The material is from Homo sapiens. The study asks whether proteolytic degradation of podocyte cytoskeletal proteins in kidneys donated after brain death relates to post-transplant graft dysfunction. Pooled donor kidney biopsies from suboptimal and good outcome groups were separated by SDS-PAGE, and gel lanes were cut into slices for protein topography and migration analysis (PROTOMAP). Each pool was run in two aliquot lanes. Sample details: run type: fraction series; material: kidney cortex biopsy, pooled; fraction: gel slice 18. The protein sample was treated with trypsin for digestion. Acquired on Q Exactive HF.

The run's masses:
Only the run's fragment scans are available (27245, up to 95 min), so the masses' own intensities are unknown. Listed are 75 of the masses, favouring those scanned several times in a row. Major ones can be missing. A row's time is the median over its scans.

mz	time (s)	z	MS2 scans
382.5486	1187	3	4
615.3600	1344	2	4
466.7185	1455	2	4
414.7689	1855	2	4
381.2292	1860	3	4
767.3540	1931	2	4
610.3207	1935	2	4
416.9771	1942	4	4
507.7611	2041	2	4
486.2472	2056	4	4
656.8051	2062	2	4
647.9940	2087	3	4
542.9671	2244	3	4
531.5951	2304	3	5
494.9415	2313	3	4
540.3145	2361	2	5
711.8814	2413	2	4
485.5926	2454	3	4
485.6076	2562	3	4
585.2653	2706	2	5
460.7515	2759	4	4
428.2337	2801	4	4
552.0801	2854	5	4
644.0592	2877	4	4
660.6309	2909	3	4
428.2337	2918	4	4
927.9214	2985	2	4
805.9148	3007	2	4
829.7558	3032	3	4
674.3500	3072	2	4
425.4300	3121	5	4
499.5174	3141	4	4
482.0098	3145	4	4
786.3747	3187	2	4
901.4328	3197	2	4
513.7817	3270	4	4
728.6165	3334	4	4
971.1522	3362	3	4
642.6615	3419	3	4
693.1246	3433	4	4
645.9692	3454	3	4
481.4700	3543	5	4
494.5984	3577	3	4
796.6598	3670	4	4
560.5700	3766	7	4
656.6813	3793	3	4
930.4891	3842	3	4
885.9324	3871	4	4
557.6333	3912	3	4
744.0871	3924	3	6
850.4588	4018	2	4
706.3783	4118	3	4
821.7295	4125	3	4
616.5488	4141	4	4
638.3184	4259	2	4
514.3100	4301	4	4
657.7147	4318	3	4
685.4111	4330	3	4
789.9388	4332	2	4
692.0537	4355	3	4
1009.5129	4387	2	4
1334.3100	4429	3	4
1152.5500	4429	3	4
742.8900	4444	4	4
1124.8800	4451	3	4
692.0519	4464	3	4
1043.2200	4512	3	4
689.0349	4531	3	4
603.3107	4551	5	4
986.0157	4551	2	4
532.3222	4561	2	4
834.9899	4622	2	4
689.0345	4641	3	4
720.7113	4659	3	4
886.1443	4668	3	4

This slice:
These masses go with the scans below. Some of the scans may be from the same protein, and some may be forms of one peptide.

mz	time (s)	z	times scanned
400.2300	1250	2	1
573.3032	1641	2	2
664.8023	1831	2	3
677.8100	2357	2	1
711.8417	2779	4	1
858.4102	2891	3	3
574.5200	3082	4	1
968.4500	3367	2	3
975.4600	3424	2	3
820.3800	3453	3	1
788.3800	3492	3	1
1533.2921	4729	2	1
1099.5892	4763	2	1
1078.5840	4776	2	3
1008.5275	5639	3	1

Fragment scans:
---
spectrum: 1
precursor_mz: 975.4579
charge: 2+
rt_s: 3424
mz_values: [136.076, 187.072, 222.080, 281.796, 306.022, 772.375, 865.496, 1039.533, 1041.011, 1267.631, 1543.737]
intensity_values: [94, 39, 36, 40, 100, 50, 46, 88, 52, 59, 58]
Matched peaks: y7 at 865.496; y8 at 1039.533; y10 at 1267.631; y12 at 1543.737; y12²⁺ at 772.375; b2 at 187.072; Y immonium at 136.076
Potential peptides:
- DAGYEFDIC[Propionamide]FTSVQKR | toss-up, 40%

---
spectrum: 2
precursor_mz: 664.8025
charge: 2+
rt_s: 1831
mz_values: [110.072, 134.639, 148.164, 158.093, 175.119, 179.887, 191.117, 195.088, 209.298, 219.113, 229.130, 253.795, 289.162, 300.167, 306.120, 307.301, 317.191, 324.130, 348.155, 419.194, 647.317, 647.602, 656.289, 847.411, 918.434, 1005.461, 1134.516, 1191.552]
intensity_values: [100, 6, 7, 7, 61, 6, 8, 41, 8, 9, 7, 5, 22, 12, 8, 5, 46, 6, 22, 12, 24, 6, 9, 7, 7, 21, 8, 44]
Matched peaks: y1 at 175.119; y2 at 289.162; y6 at 847.411; y7 at 918.434; y9 at 1134.516; y10 at 1191.552; b2 at 195.088; b3 at 324.130; y1-NH3 at 158.093; b3-H2O at 306.120; p-NH3²⁺ at 656.289; H immonium at 110.072
Potential peptides:
- HGESAW[Oxidation]NLENR | likely, 70%

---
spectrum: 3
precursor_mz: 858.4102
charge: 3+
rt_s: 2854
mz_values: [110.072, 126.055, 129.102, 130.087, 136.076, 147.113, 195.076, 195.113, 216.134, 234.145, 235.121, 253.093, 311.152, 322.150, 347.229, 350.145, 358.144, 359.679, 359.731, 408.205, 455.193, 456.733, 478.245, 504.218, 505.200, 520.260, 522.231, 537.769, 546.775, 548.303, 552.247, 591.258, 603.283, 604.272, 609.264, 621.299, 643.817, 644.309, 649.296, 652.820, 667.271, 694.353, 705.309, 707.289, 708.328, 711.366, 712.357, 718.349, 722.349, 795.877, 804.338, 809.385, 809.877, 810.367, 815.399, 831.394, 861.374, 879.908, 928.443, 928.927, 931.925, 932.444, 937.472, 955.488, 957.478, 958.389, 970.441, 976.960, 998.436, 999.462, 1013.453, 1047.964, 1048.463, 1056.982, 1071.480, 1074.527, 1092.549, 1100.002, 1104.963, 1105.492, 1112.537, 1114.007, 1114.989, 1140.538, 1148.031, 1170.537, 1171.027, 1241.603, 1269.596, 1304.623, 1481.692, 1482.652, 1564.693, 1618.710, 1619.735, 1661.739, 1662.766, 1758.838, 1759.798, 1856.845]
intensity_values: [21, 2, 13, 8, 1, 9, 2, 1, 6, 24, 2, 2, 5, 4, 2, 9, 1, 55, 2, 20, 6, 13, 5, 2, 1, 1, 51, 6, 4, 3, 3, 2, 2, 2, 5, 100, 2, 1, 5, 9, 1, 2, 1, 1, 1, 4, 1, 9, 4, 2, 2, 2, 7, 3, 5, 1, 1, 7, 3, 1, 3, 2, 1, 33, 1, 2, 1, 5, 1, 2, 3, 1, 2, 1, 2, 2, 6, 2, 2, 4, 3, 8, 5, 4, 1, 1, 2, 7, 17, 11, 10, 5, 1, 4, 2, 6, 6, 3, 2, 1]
Matched peaks: y1 at 147.113; y2 at 234.145; y3 at 347.229; y5 at 548.303; y6 at 711.366; y8 at 955.488; y8²⁺ at 478.245; y9 at 1092.549; y9²⁺ at 546.775; y11 at 1304.623; y11²⁺ at 652.820; y13 at 1564.693; y14 at 1661.739; y14²⁺ at 831.394; y15 at 1758.838; y15²⁺ at 879.908; y16²⁺ at 928.443; y17²⁺ at 976.960; b4 at 522.231; b5 at 621.299; b5²⁺ at 311.152; b6 at 718.349; b6²⁺ at 359.679; b7 at 815.399; b7²⁺ at 408.205; b8²⁺ at 456.733; b10 at 1140.538; b11 at 1269.596; b13 at 1481.692; b14 at 1618.710; b14²⁺ at 809.877; b16²⁺ at 931.925; b17²⁺ at 1013.453; b18²⁺ at 1056.982; b19²⁺ at 1114.007; b20²⁺ at 1170.537; y1-H2O at 129.102; y1-NH3 at 130.087; y2-H2O at 216.134; y6-NH3 at 694.353; y8-H2O at 937.472; y9-H2O at 1074.527; y9-H2O²⁺ at 537.769; y11-H2O²⁺ at 643.817; y11-NH3²⁺ at 644.309; y12-H2O²⁺ at 708.328; b4-H2O at 504.218; b4-NH3 at 505.200; b5-H2O at 603.283; b5-NH3 at 604.272; b18-H2O²⁺ at 1047.964; b18-NH3²⁺ at 1048.463; b19-NH3²⁺ at 1105.492; a11 at 1241.603; internal PP at 195.113; internal HP at 235.121; internal DH at 253.093; internal PDH at 350.145; internal PME at 358.144; internal PPME at 455.193; internal PPPPM at 520.260; internal PPPME at 552.247; internal PFYSN at 609.264; internal PPMEPD at 667.271; internal PFYSNI at 722.349; H immonium at 110.072; Y immonium at 136.076
Potential peptides:
- RSYDVPPPPMEPDHPFYSNISK | near certain, 99%

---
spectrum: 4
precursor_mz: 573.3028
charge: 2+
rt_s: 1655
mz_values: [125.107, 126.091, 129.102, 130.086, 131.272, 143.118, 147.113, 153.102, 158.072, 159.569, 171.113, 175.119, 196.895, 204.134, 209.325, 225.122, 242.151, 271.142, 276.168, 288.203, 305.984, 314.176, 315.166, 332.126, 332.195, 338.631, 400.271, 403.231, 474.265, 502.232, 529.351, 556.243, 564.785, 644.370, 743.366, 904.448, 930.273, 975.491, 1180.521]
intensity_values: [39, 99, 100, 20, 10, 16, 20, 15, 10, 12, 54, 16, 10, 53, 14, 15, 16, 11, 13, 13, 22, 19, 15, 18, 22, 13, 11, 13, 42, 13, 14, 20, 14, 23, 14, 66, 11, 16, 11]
Matched peaks: y1 at 147.113; y2 at 204.134; y3 at 332.195; y4 at 403.231; y5 at 474.265; y7 at 644.370; y9 at 904.448; y10 at 975.491; b1 at 171.113; b2 at 242.151; b4 at 502.232; b7 at 743.366; y1-H2O at 129.102; y1-NH3 at 130.086; y3-NH3 at 315.166; y7-NH3²⁺ at 314.176; b2-NH3 at 225.122; b5-NH3 at 556.243; a1 at 143.118; p-NH3²⁺ at 564.785; internal AME at 332.126
Potential peptides:
- [Acetyl]-KAMEAVAAQGK | very likely, 90%

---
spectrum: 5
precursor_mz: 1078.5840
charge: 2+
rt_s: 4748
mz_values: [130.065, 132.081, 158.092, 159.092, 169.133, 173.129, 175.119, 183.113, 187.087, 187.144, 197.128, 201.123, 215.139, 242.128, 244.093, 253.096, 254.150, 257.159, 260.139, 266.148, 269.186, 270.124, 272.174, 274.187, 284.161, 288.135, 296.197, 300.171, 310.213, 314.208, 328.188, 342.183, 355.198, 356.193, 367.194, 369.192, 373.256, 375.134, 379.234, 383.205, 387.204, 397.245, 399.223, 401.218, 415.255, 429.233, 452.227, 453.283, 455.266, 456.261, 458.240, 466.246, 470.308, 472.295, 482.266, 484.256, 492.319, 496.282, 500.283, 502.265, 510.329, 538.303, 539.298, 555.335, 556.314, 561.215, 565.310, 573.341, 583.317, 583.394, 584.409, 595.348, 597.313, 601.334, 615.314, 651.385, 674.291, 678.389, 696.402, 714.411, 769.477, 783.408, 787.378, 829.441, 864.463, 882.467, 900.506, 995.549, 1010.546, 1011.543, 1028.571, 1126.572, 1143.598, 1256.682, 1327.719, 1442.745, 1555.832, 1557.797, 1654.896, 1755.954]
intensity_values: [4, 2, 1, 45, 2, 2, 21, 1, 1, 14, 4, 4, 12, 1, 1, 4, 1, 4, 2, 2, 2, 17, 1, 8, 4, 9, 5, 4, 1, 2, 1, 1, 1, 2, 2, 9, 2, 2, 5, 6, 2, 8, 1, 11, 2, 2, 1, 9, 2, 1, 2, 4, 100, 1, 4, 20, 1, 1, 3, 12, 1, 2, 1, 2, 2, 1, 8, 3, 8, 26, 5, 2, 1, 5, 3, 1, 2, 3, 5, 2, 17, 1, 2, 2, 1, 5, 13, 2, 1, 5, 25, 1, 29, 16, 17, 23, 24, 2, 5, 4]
Matched peaks: y1 at 175.119; y2 at 274.187; y3 at 373.256; y4 at 470.308; y5 at 583.394; y6 at 769.477; y7 at 900.506; y8 at 1028.571; y9 at 1143.598; y10 at 1256.682; y11 at 1327.719; y12 at 1442.745; y13 at 1555.832; y14 at 1654.896; y15 at 1755.954; b2 at 215.139; b3 at 401.218; b4 at 502.265; b5 at 601.334; b7 at 829.441; y1-NH3 at 158.092; y2-NH3 at 257.159; y4-NH3 at 453.283; y8-NH3 at 1011.543; y9-NH3 at 1126.572; b2-H2O at 197.128; b3-H2O at 383.205; b4-H2O at 484.256; b6-H2O at 696.402; b8-H2O at 882.467; b9-H2O at 995.549; a2 at 187.144; a5 at 573.341; internal TV-CO at 173.129; internal TV-H2O at 183.113; internal TV at 201.123; internal DQ at 244.093; internal WT-CO at 260.139; internal WT-H2O at 270.124; internal LW-CO at 272.174; internal WT at 288.135; internal PVV at 296.197; internal LW at 300.171; internal LPV at 310.213; internal TVL at 314.208; internal VLD at 328.188; internal WTV-H2O at 369.192; internal DQM at 375.134; internal WTV at 387.204; internal VLDA at 399.223; internal TVLD at 429.233; internal LWTV at 500.283; internal DQMW at 561.215; W immonium at 159.092
Potential peptides:
- TLWTVLDAIDQMWLPVVR | near certain, 99%

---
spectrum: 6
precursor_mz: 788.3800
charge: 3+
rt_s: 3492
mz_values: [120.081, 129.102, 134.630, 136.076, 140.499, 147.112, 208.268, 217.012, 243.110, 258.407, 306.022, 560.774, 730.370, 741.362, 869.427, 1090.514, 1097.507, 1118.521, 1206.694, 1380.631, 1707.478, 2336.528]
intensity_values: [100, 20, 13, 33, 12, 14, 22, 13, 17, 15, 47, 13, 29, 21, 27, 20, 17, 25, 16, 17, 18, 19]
Matched peaks: y1 at 147.112; y7 at 869.427; b3 at 243.110; b11 at 1118.521; b13 at 1380.631; y1-H2O at 129.102; F immonium at 120.081; Y immonium at 136.076
Potential peptides:
- GGQALRDAGYEFDIC[Carbamidomethyl]FTSVQK at M+1 | very likely, 90%

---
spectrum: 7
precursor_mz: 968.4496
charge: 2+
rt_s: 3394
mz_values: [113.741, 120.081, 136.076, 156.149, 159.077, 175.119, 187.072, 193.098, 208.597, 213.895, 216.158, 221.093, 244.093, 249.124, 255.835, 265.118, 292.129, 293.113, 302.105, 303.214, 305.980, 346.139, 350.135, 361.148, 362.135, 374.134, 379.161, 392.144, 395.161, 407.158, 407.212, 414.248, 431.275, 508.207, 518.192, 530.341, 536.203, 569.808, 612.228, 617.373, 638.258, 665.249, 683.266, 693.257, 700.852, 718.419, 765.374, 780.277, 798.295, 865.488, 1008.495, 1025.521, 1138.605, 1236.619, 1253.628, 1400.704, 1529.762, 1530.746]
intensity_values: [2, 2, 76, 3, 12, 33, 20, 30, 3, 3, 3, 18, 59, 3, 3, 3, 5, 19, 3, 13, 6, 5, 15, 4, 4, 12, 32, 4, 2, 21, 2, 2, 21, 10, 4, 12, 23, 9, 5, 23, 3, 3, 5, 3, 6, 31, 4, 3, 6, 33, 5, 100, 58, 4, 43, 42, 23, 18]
Matched peaks: y1 at 175.119; y2 at 303.214; y3 at 431.275; y4 at 530.341; y5 at 617.373; y6 at 718.419; y7 at 865.488; y8 at 1025.521; y9 at 1138.605; y9²⁺ at 569.808; y10 at 1253.628; y11 at 1400.704; y11²⁺ at 700.852; y12²⁺ at 765.374; b2 at 187.072; b3 at 244.093; b4 at 407.158; b5 at 536.203; b6 at 683.266; b7 at 798.295; y3-NH3 at 414.248; y8-NH3 at 1008.495; y10-NH3 at 1236.619; b5-H2O at 518.192; b6-H2O at 665.249; b7-H2O at 780.277; a2 at 159.077; a4 at 379.161; a5 at 508.207; internal GY-CO at 193.098; internal GY at 221.093; internal FT at 249.124; internal YE-CO at 265.118; internal AGY at 292.129; internal YE at 293.113; internal GYE at 350.135; internal EFD-H2O at 374.134; internal EFD at 392.144; F immonium at 120.081; Y immonium at 136.076
Potential peptides:
- DAGYEFDIC[Carbamidomethyl]FTSVQKR | near certain, 99%

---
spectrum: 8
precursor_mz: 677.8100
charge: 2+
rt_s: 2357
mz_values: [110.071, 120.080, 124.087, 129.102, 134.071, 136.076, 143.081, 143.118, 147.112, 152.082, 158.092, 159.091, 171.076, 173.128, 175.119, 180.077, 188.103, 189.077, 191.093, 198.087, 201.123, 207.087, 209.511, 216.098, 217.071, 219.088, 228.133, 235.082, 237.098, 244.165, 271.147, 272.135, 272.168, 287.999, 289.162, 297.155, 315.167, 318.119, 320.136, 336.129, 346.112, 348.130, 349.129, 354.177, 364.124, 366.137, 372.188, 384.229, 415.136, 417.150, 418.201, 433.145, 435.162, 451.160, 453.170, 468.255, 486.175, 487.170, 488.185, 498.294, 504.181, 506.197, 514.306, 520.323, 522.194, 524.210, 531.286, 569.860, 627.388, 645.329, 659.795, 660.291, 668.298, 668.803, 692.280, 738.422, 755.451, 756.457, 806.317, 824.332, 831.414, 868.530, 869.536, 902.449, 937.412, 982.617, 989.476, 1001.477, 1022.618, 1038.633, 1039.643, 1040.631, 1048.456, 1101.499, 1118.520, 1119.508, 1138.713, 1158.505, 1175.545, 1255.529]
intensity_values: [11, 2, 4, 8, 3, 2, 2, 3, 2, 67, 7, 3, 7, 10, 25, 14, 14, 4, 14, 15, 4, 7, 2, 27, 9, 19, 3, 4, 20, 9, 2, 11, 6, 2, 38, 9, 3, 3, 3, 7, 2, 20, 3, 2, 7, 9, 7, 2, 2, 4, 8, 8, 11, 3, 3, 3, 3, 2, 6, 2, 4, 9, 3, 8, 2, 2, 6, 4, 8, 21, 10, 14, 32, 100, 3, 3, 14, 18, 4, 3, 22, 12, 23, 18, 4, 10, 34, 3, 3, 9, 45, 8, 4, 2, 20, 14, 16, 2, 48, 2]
Matched peaks: y1 at 175.119; y2 at 289.162; y3 at 418.201; y4 at 531.286; y5 at 645.329; y6 at 831.414; y7 at 902.449; y8 at 989.476; y9 at 1118.520; y10 at 1175.545; b1 at 180.077; b2 at 237.098; b3 at 366.137; b4 at 453.170; b5 at 524.210; b7 at 824.332; b8 at 937.412; y1-NH3 at 158.092; y2-NH3 at 272.135; y9-NH3 at 1101.499; y10-NH3 at 1158.505; b2-H2O at 219.088; b3-H2O at 348.130; b4-H2O at 435.162; b5-H2O at 506.197; b6-H2O at 692.280; b7-H2O at 806.317; b9-H2O at 1048.456; a1 at 152.082; p-H2O²⁺ at 668.803; internal NL at 228.133; H immonium at 110.071; W immonium at 159.091
Potential peptides:
- [Acetyl]-HGESAWNLENR | very likely, 85%

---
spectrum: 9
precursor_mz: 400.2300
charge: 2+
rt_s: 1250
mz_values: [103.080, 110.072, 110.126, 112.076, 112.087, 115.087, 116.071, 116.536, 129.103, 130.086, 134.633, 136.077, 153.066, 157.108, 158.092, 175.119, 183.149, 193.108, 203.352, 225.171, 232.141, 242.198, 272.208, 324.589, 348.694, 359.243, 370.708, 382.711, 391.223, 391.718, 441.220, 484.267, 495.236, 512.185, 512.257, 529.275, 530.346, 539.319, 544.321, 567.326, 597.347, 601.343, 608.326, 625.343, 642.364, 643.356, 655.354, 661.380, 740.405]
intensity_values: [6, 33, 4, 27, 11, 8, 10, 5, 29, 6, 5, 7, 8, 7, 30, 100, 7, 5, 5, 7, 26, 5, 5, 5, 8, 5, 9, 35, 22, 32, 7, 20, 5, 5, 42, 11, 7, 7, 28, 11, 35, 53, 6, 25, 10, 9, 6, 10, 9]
Matched peaks: y1 at 175.119; y3 at 359.243; y5 at 544.321; y6 at 601.343; b4 at 441.220; b5 at 512.257; b6 at 625.343; y1-H2O at 157.108; y1-NH3 at 158.092; b5-NH3 at 495.236; a5 at 484.267; a6 at 597.347; p-H2O²⁺ at 391.223; p-NH3²⁺ at 391.718; R-NH3 immonium at 112.087
Potential peptides:
- [Acetyl]-RGGQALR | likely, 80%

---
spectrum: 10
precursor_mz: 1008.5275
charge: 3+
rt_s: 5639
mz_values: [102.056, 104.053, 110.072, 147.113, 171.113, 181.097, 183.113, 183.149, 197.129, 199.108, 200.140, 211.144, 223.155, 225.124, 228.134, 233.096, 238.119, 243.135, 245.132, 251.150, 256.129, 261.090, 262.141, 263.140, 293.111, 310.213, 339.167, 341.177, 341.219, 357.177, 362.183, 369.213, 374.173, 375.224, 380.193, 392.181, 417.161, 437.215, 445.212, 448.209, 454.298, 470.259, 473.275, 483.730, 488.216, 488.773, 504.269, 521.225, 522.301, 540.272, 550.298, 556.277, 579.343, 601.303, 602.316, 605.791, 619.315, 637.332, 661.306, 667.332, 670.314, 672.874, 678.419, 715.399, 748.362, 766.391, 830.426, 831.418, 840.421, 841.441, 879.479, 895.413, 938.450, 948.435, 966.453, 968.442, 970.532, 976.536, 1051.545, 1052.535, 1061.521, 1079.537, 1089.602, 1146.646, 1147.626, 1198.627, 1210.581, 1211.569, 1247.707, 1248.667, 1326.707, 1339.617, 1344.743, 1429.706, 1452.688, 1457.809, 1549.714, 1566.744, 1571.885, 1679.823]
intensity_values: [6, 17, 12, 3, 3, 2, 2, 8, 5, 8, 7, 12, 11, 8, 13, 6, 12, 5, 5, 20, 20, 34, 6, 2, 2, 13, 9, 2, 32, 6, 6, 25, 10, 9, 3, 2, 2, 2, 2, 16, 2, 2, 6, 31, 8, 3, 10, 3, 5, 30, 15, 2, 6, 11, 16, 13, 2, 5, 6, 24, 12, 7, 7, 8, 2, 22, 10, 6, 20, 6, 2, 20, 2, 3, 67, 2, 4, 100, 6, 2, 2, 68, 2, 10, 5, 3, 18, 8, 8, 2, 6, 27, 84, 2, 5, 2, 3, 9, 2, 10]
Matched peaks: y1 at 147.113; y2 at 262.141; y3 at 375.224; y4 at 504.269; y5 at 667.332; y6 at 766.391; y7 at 879.479; y8 at 976.536; y8²⁺ at 488.773; y10 at 1146.646; y12 at 1344.743; y12²⁺ at 672.874; y13 at 1457.809; y14 at 1571.885; b2 at 251.150; b3 at 380.193; b4 at 437.215; b5 at 550.298; b6 at 637.332; b8 at 895.413; b8²⁺ at 448.209; b9 at 966.453; b9²⁺ at 483.730; b10 at 1079.537; b10²⁺ at 540.272; b11 at 1210.581; b11²⁺ at 605.791; b12 at 1339.617; b12²⁺ at 670.314; b13 at 1452.688; b14 at 1566.744; b15 at 1679.823; b15²⁺ at 840.421; b3-H2O at 362.183; b6-H2O at 619.315; b7-H2O at 748.362; b9-H2O at 948.435; b10-H2O at 1061.521; b12-H2O²⁺ at 661.306; b14-NH3 at 1549.714; b15-H2O²⁺ at 831.418; a2 at 223.155; a5 at 522.301; a10 at 1051.545; internal GL at 171.113; internal PT-H2O at 181.097; internal LP-CO at 183.149; internal PT at 199.108; internal LN-CO at 200.140; internal LP at 211.144; internal LE-H2O at 225.124; internal LN at 228.134; internal ME-CO at 233.096; internal PTG-H2O at 238.119; internal LE at 243.135; internal IM at 245.132; internal PTG at 256.129; internal ME at 261.090; internal VY at 263.140; internal YE at 293.111; internal PIV at 310.213; internal ELN-H2O at 339.167; internal LNL at 341.219; internal ELN at 357.177; internal LPTG at 369.213; internal IME at 374.173; internal VYE at 392.181; internal SEEA at 417.161; internal EAIM at 445.212; internal ELNL at 470.259; internal PIVY at 473.275; internal MELN at 488.216; internal YELD at 521.225; internal PIVYE at 602.316; internal PIVYEL at 715.399; E immonium at 102.056; M immonium at 104.053; H immonium at 110.072
Potential peptides:
- HLEGLSEEAIMELNLPTGIPIVYELDK | near certain, 99%

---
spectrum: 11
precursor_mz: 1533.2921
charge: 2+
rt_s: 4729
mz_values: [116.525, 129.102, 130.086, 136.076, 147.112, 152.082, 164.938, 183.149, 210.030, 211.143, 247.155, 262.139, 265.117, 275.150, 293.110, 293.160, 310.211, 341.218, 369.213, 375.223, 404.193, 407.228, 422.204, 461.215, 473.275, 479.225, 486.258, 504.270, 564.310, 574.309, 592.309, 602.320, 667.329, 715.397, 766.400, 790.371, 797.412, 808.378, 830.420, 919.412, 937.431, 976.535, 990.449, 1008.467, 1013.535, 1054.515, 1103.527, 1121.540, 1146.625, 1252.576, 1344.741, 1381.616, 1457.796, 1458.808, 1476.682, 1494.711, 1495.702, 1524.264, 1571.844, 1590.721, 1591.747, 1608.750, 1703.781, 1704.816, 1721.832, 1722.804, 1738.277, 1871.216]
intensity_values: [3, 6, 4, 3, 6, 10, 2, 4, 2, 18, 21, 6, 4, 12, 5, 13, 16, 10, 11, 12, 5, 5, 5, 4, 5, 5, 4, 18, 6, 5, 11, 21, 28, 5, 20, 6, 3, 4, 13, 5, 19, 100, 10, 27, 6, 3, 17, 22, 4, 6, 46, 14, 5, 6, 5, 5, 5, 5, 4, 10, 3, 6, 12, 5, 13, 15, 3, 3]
Relative to scan 10, this peptide measures about 42.01 Da heavier. Shared peaks include that scan's y2, y3, y4, y5, y6, y8, y10 and y12. Shifted by that mass: scan 10's b2 to 293.160, b3 to 422.204, b4 to 479.225, b5 to 592.309, b8 to 937.431.
Matched peaks: y1 at 147.112; y2 at 262.139; y3 at 375.223; y4 at 504.270; y5 at 667.329; y6 at 766.400; y8 at 976.535; y10 at 1146.625; y12 at 1344.741; y14 at 1571.844; b2 at 293.160; b3 at 422.204; b4 at 479.225; b5 at 592.309; b7 at 808.378; b8 at 937.431; b9 at 1008.467; b10 at 1121.540; b11 at 1252.576; b12 at 1381.616; b13 at 1494.711; b14 at 1608.750; b15 at 1721.832; y1-H2O at 129.102; y1-NH3 at 130.086; y4-H2O at 486.258; b2-H2O at 275.150; b3-H2O at 404.193; b4-H2O at 461.215; b7-H2O at 790.371; b8-H2O at 919.412; b9-H2O at 990.449; b10-H2O at 1103.527; b13-H2O at 1476.682; b14-H2O at 1590.721; b14-NH3 at 1591.747; b15-NH3 at 1704.816; a1 at 152.082; a5 at 564.310; p-H2O²⁺ at 1524.264; internal LP-CO at 183.149; internal LP at 211.143; internal YE-CO at 265.117; internal YE at 293.110; internal PIV at 310.211; internal LNL at 341.218; internal LPTG at 369.213; internal PIVY at 473.275; internal PIVYE at 602.320; internal PIVYEL at 715.397; Y immonium at 136.076; b13 iso1 at 1495.702
Potential peptides:
- [Acetyl]-HLEGLSEEAIMELNLPTGIPIVYELDK | likely, 80%

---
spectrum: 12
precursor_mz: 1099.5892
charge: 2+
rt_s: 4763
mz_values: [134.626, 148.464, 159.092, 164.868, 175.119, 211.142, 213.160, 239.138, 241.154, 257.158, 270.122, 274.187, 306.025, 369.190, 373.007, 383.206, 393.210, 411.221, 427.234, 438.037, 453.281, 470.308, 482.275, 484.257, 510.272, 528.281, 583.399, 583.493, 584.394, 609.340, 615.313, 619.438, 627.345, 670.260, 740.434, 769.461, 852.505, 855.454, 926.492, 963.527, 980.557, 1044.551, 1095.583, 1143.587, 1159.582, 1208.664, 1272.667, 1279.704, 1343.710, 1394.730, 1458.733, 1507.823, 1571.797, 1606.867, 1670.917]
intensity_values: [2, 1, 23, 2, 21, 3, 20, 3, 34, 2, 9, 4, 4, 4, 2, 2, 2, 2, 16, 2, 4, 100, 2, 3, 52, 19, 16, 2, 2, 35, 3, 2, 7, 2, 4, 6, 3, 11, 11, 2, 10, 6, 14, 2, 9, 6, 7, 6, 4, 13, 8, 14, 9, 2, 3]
Compared with scan 5, this peptide measures about 42.01 Da heavier. The peaks in common include that scan's y1, y2, y4, y5 and y6.
Matched peaks: y1 at 175.119; y2 at 274.187; y4 at 470.308; y5 at 583.399; y6 at 769.461; y8 at 1044.551; y9 at 1159.582; y10 at 1272.667; y11 at 1343.710; y12 at 1458.733; y13 at 1571.797; y14 at 1670.917; b2 at 241.154; b3 at 427.234; b4 at 528.281; b5 at 627.345; b6 at 740.434; b7 at 855.454; b8 at 926.492; y2-NH3 at 257.158; y4-NH3 at 453.281; y7-CH4SO at 852.505; y11-CH4SO at 1279.704; y12-CH4SO at 1394.730; y13-CH4SO at 1507.823; b4-H2O at 510.272; b5-H2O at 609.340; a2 at 213.160; internal LP at 211.142; W immonium at 159.092
Potential peptides:
- [Delta:H(2)C(2)]-TLWTVLDAIDQM[Oxidation]WLPVVR | very likely, 90%

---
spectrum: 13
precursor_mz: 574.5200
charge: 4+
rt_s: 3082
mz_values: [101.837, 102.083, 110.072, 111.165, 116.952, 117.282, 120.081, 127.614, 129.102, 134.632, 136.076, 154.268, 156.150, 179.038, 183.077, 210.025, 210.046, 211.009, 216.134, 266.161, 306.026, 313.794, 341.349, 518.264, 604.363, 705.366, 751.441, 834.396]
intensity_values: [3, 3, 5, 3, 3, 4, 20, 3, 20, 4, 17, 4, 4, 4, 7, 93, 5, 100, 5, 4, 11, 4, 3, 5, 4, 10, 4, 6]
Matched peaks: -
Potential peptides: unknown

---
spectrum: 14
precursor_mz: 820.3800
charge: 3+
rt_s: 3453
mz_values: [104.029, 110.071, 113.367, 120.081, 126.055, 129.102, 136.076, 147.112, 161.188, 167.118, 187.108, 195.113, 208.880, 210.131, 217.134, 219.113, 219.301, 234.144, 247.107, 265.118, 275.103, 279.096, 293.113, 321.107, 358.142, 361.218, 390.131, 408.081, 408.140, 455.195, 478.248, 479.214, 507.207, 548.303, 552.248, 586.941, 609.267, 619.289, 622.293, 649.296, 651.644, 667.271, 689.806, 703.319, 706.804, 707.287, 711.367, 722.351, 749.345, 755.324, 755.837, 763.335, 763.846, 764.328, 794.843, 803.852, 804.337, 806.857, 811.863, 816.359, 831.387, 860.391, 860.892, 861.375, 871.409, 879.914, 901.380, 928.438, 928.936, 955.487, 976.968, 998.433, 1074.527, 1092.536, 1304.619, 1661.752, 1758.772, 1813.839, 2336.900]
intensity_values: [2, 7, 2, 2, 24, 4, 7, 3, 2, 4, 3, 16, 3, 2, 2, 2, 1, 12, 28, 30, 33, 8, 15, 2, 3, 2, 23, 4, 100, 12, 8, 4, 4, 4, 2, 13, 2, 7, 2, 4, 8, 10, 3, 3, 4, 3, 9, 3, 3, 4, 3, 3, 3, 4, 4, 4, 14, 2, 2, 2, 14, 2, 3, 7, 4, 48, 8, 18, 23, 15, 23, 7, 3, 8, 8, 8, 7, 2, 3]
Relative to scan 3, the neutral mass is about 114.09 Da lighter. The peaks in common include that scan's y8²⁺, y9, y11, y14, y14²⁺, y15²⁺, y16²⁺ and y17²⁺. Shifted by that mass: that scan's b4 to 408.140 (b3 here), b5 to 507.207 (b4 here).
Matched peaks: y1 at 147.112; y2 at 234.144; y5 at 548.303; y6 at 711.367; y8 at 955.487; y8²⁺ at 478.248; y9 at 1092.536; y11 at 1304.619; y14 at 1661.752; y14²⁺ at 831.387; y15²⁺ at 879.914; y16²⁺ at 928.438; y17²⁺ at 976.968; b2 at 293.113; b3 at 408.140; b4 at 507.207; y1-H2O at 129.102; y9-H2O at 1074.527; b2-H2O at 275.103; b3-H2O at 390.131; a2 at 265.118; a4 at 479.214; internal PP-CO at 167.118; internal PP at 195.113; internal YD at 279.096; internal PME at 358.142; internal PPME at 455.195; internal PPPME at 552.248; internal PFYSN at 609.267; internal PPPPME at 649.296; internal PPMEPD at 667.271; internal PFYSNI at 722.351; H immonium at 110.071; F immonium at 120.081; Y immonium at 136.076; y16²⁺ iso1 at 928.936
Potential peptides:
- [Acetyl]-SYDVPPPPMEPDHPFYSNISK | very likely, 85%

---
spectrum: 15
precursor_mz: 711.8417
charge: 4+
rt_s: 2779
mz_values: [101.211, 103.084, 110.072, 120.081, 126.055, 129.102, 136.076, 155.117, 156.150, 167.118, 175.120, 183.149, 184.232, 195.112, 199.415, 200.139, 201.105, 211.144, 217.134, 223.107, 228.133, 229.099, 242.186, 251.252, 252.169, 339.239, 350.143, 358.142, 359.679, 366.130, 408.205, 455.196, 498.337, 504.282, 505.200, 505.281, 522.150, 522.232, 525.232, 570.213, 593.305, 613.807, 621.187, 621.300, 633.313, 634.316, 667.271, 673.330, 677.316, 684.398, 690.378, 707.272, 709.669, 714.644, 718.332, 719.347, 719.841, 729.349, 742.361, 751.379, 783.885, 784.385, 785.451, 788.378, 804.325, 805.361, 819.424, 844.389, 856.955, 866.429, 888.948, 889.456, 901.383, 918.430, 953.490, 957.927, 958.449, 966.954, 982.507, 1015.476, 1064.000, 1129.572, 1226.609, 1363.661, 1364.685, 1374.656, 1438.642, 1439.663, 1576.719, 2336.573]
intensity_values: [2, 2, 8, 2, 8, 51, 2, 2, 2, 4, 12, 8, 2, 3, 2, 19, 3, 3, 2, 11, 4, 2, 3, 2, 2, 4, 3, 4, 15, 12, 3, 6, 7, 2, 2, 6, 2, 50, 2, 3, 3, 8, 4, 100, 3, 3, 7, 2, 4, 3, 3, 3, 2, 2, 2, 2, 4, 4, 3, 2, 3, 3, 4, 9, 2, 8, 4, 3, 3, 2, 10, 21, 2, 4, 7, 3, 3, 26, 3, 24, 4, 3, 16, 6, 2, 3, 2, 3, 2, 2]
Against scan 3, the neutral mass is about 271.13 Da heavier. Recurring here: scan 3's b4, b5, b6²⁺ and b7²⁺. Shifted by that mass, divided by the ion's charge: that scan's y2 to 505.281 (y4 here), y5 to 819.424 (y7 here), y6 to 982.507 (y8 here), y8 to 1226.609 (y10 here), y8²⁺ to 613.807 (y10²⁺ here).
Matched peaks: y1 at 175.120; y4 at 505.281; y7 at 819.424; y8 at 982.507; y9 at 1129.572; y10 at 1226.609; y10²⁺ at 613.807; y11 at 1363.661; y13²⁺ at 788.378; y15²⁺ at 918.430; y16²⁺ at 966.954; y17²⁺ at 1015.476; y17³⁺ at 677.316; y18²⁺ at 1064.000; y18³⁺ at 709.669; b4 at 522.232; b5 at 621.300; b6²⁺ at 359.679; b7²⁺ at 408.205; y11-H2O²⁺ at 673.330; y14-NH3²⁺ at 844.389; y16-H2O²⁺ at 957.927; y16-NH3²⁺ at 958.449; b4-NH3 at 505.200; a5 at 593.305; internal PP-CO at 167.118; internal PP at 195.112; internal NI-CO at 200.139; internal PM-CO at 201.105; internal NI at 228.133; internal PM at 229.099; internal PDH at 350.143; internal PME at 358.142; internal SYD at 366.130; internal PPME at 455.196; internal PPMEPD at 667.271; H immonium at 110.072; F immonium at 120.081; Y immonium at 136.076
Potential peptides:
- RSYDVPPPPMEPDHPFYSNISKDR | near certain, 99%

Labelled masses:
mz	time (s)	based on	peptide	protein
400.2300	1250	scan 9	[Acetyl]-RGGQALR (uncertain)	PGAM1 (or a close relative), if the peptide is right
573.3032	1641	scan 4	[Acetyl]-KAMEAVAAQGK	PGAM1 (or a close relative)
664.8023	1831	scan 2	HGESAW[Oxidation]NLENR (uncertain)	PGAM1, if the peptide is right
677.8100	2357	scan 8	[Acetyl]-HGESAWNLENR	PGAM1
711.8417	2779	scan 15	RSYDVPPPPMEPDHPFYSNISKDR	PGAM1 (or a close relative)
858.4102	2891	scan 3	RSYDVPPPPMEPDHPFYSNISK	PGAM1 (or a close relative)
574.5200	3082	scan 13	unassigned	-
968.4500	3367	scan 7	DAGYEFDIC[Carbamidomethyl]FTSVQKR	PGAM1
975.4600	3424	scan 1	DAGYEFDIC[Propionamide]FTSVQKR (only a guess)	PGAM1, if the peptide is right
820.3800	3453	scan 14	[Acetyl]-SYDVPPPPMEPDHPFYSNISK	PGAM1 (or a close relative)
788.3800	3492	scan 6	GGQALRDAGYEFDIC[Carbamidomethyl]FTSVQK at M+1	PGAM1
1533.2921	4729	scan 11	[Acetyl]-HLEGLSEEAIMELNLPTGIPIVYELDK (uncertain)	PGAM1, if the peptide is right
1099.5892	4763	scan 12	[Delta:H(2)C(2)]-TLWTVLDAIDQM[Oxidation]WLPVVR	PGAM1 (or a close relative)
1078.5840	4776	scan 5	TLWTVLDAIDQMWLPVVR	PGAM1 (or a close relative)
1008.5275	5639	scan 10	HLEGLSEEAIMELNLPTGIPIVYELDK	PGAM1

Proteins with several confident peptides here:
- Scans 3, 4, 5, 6, 7, 8, 10, 12, 14 and 15: 9 peptides of Phosphoglycerate mutase 1 (PGAM1, P18669). These scans cover residues 11-21, 41-62, 66-83, 117-140, 196-222 and 241-251 of its 254 residues. 5 of the peptides could also come from a close relative. Scans 1, 2, 9 and 11 may belong here too.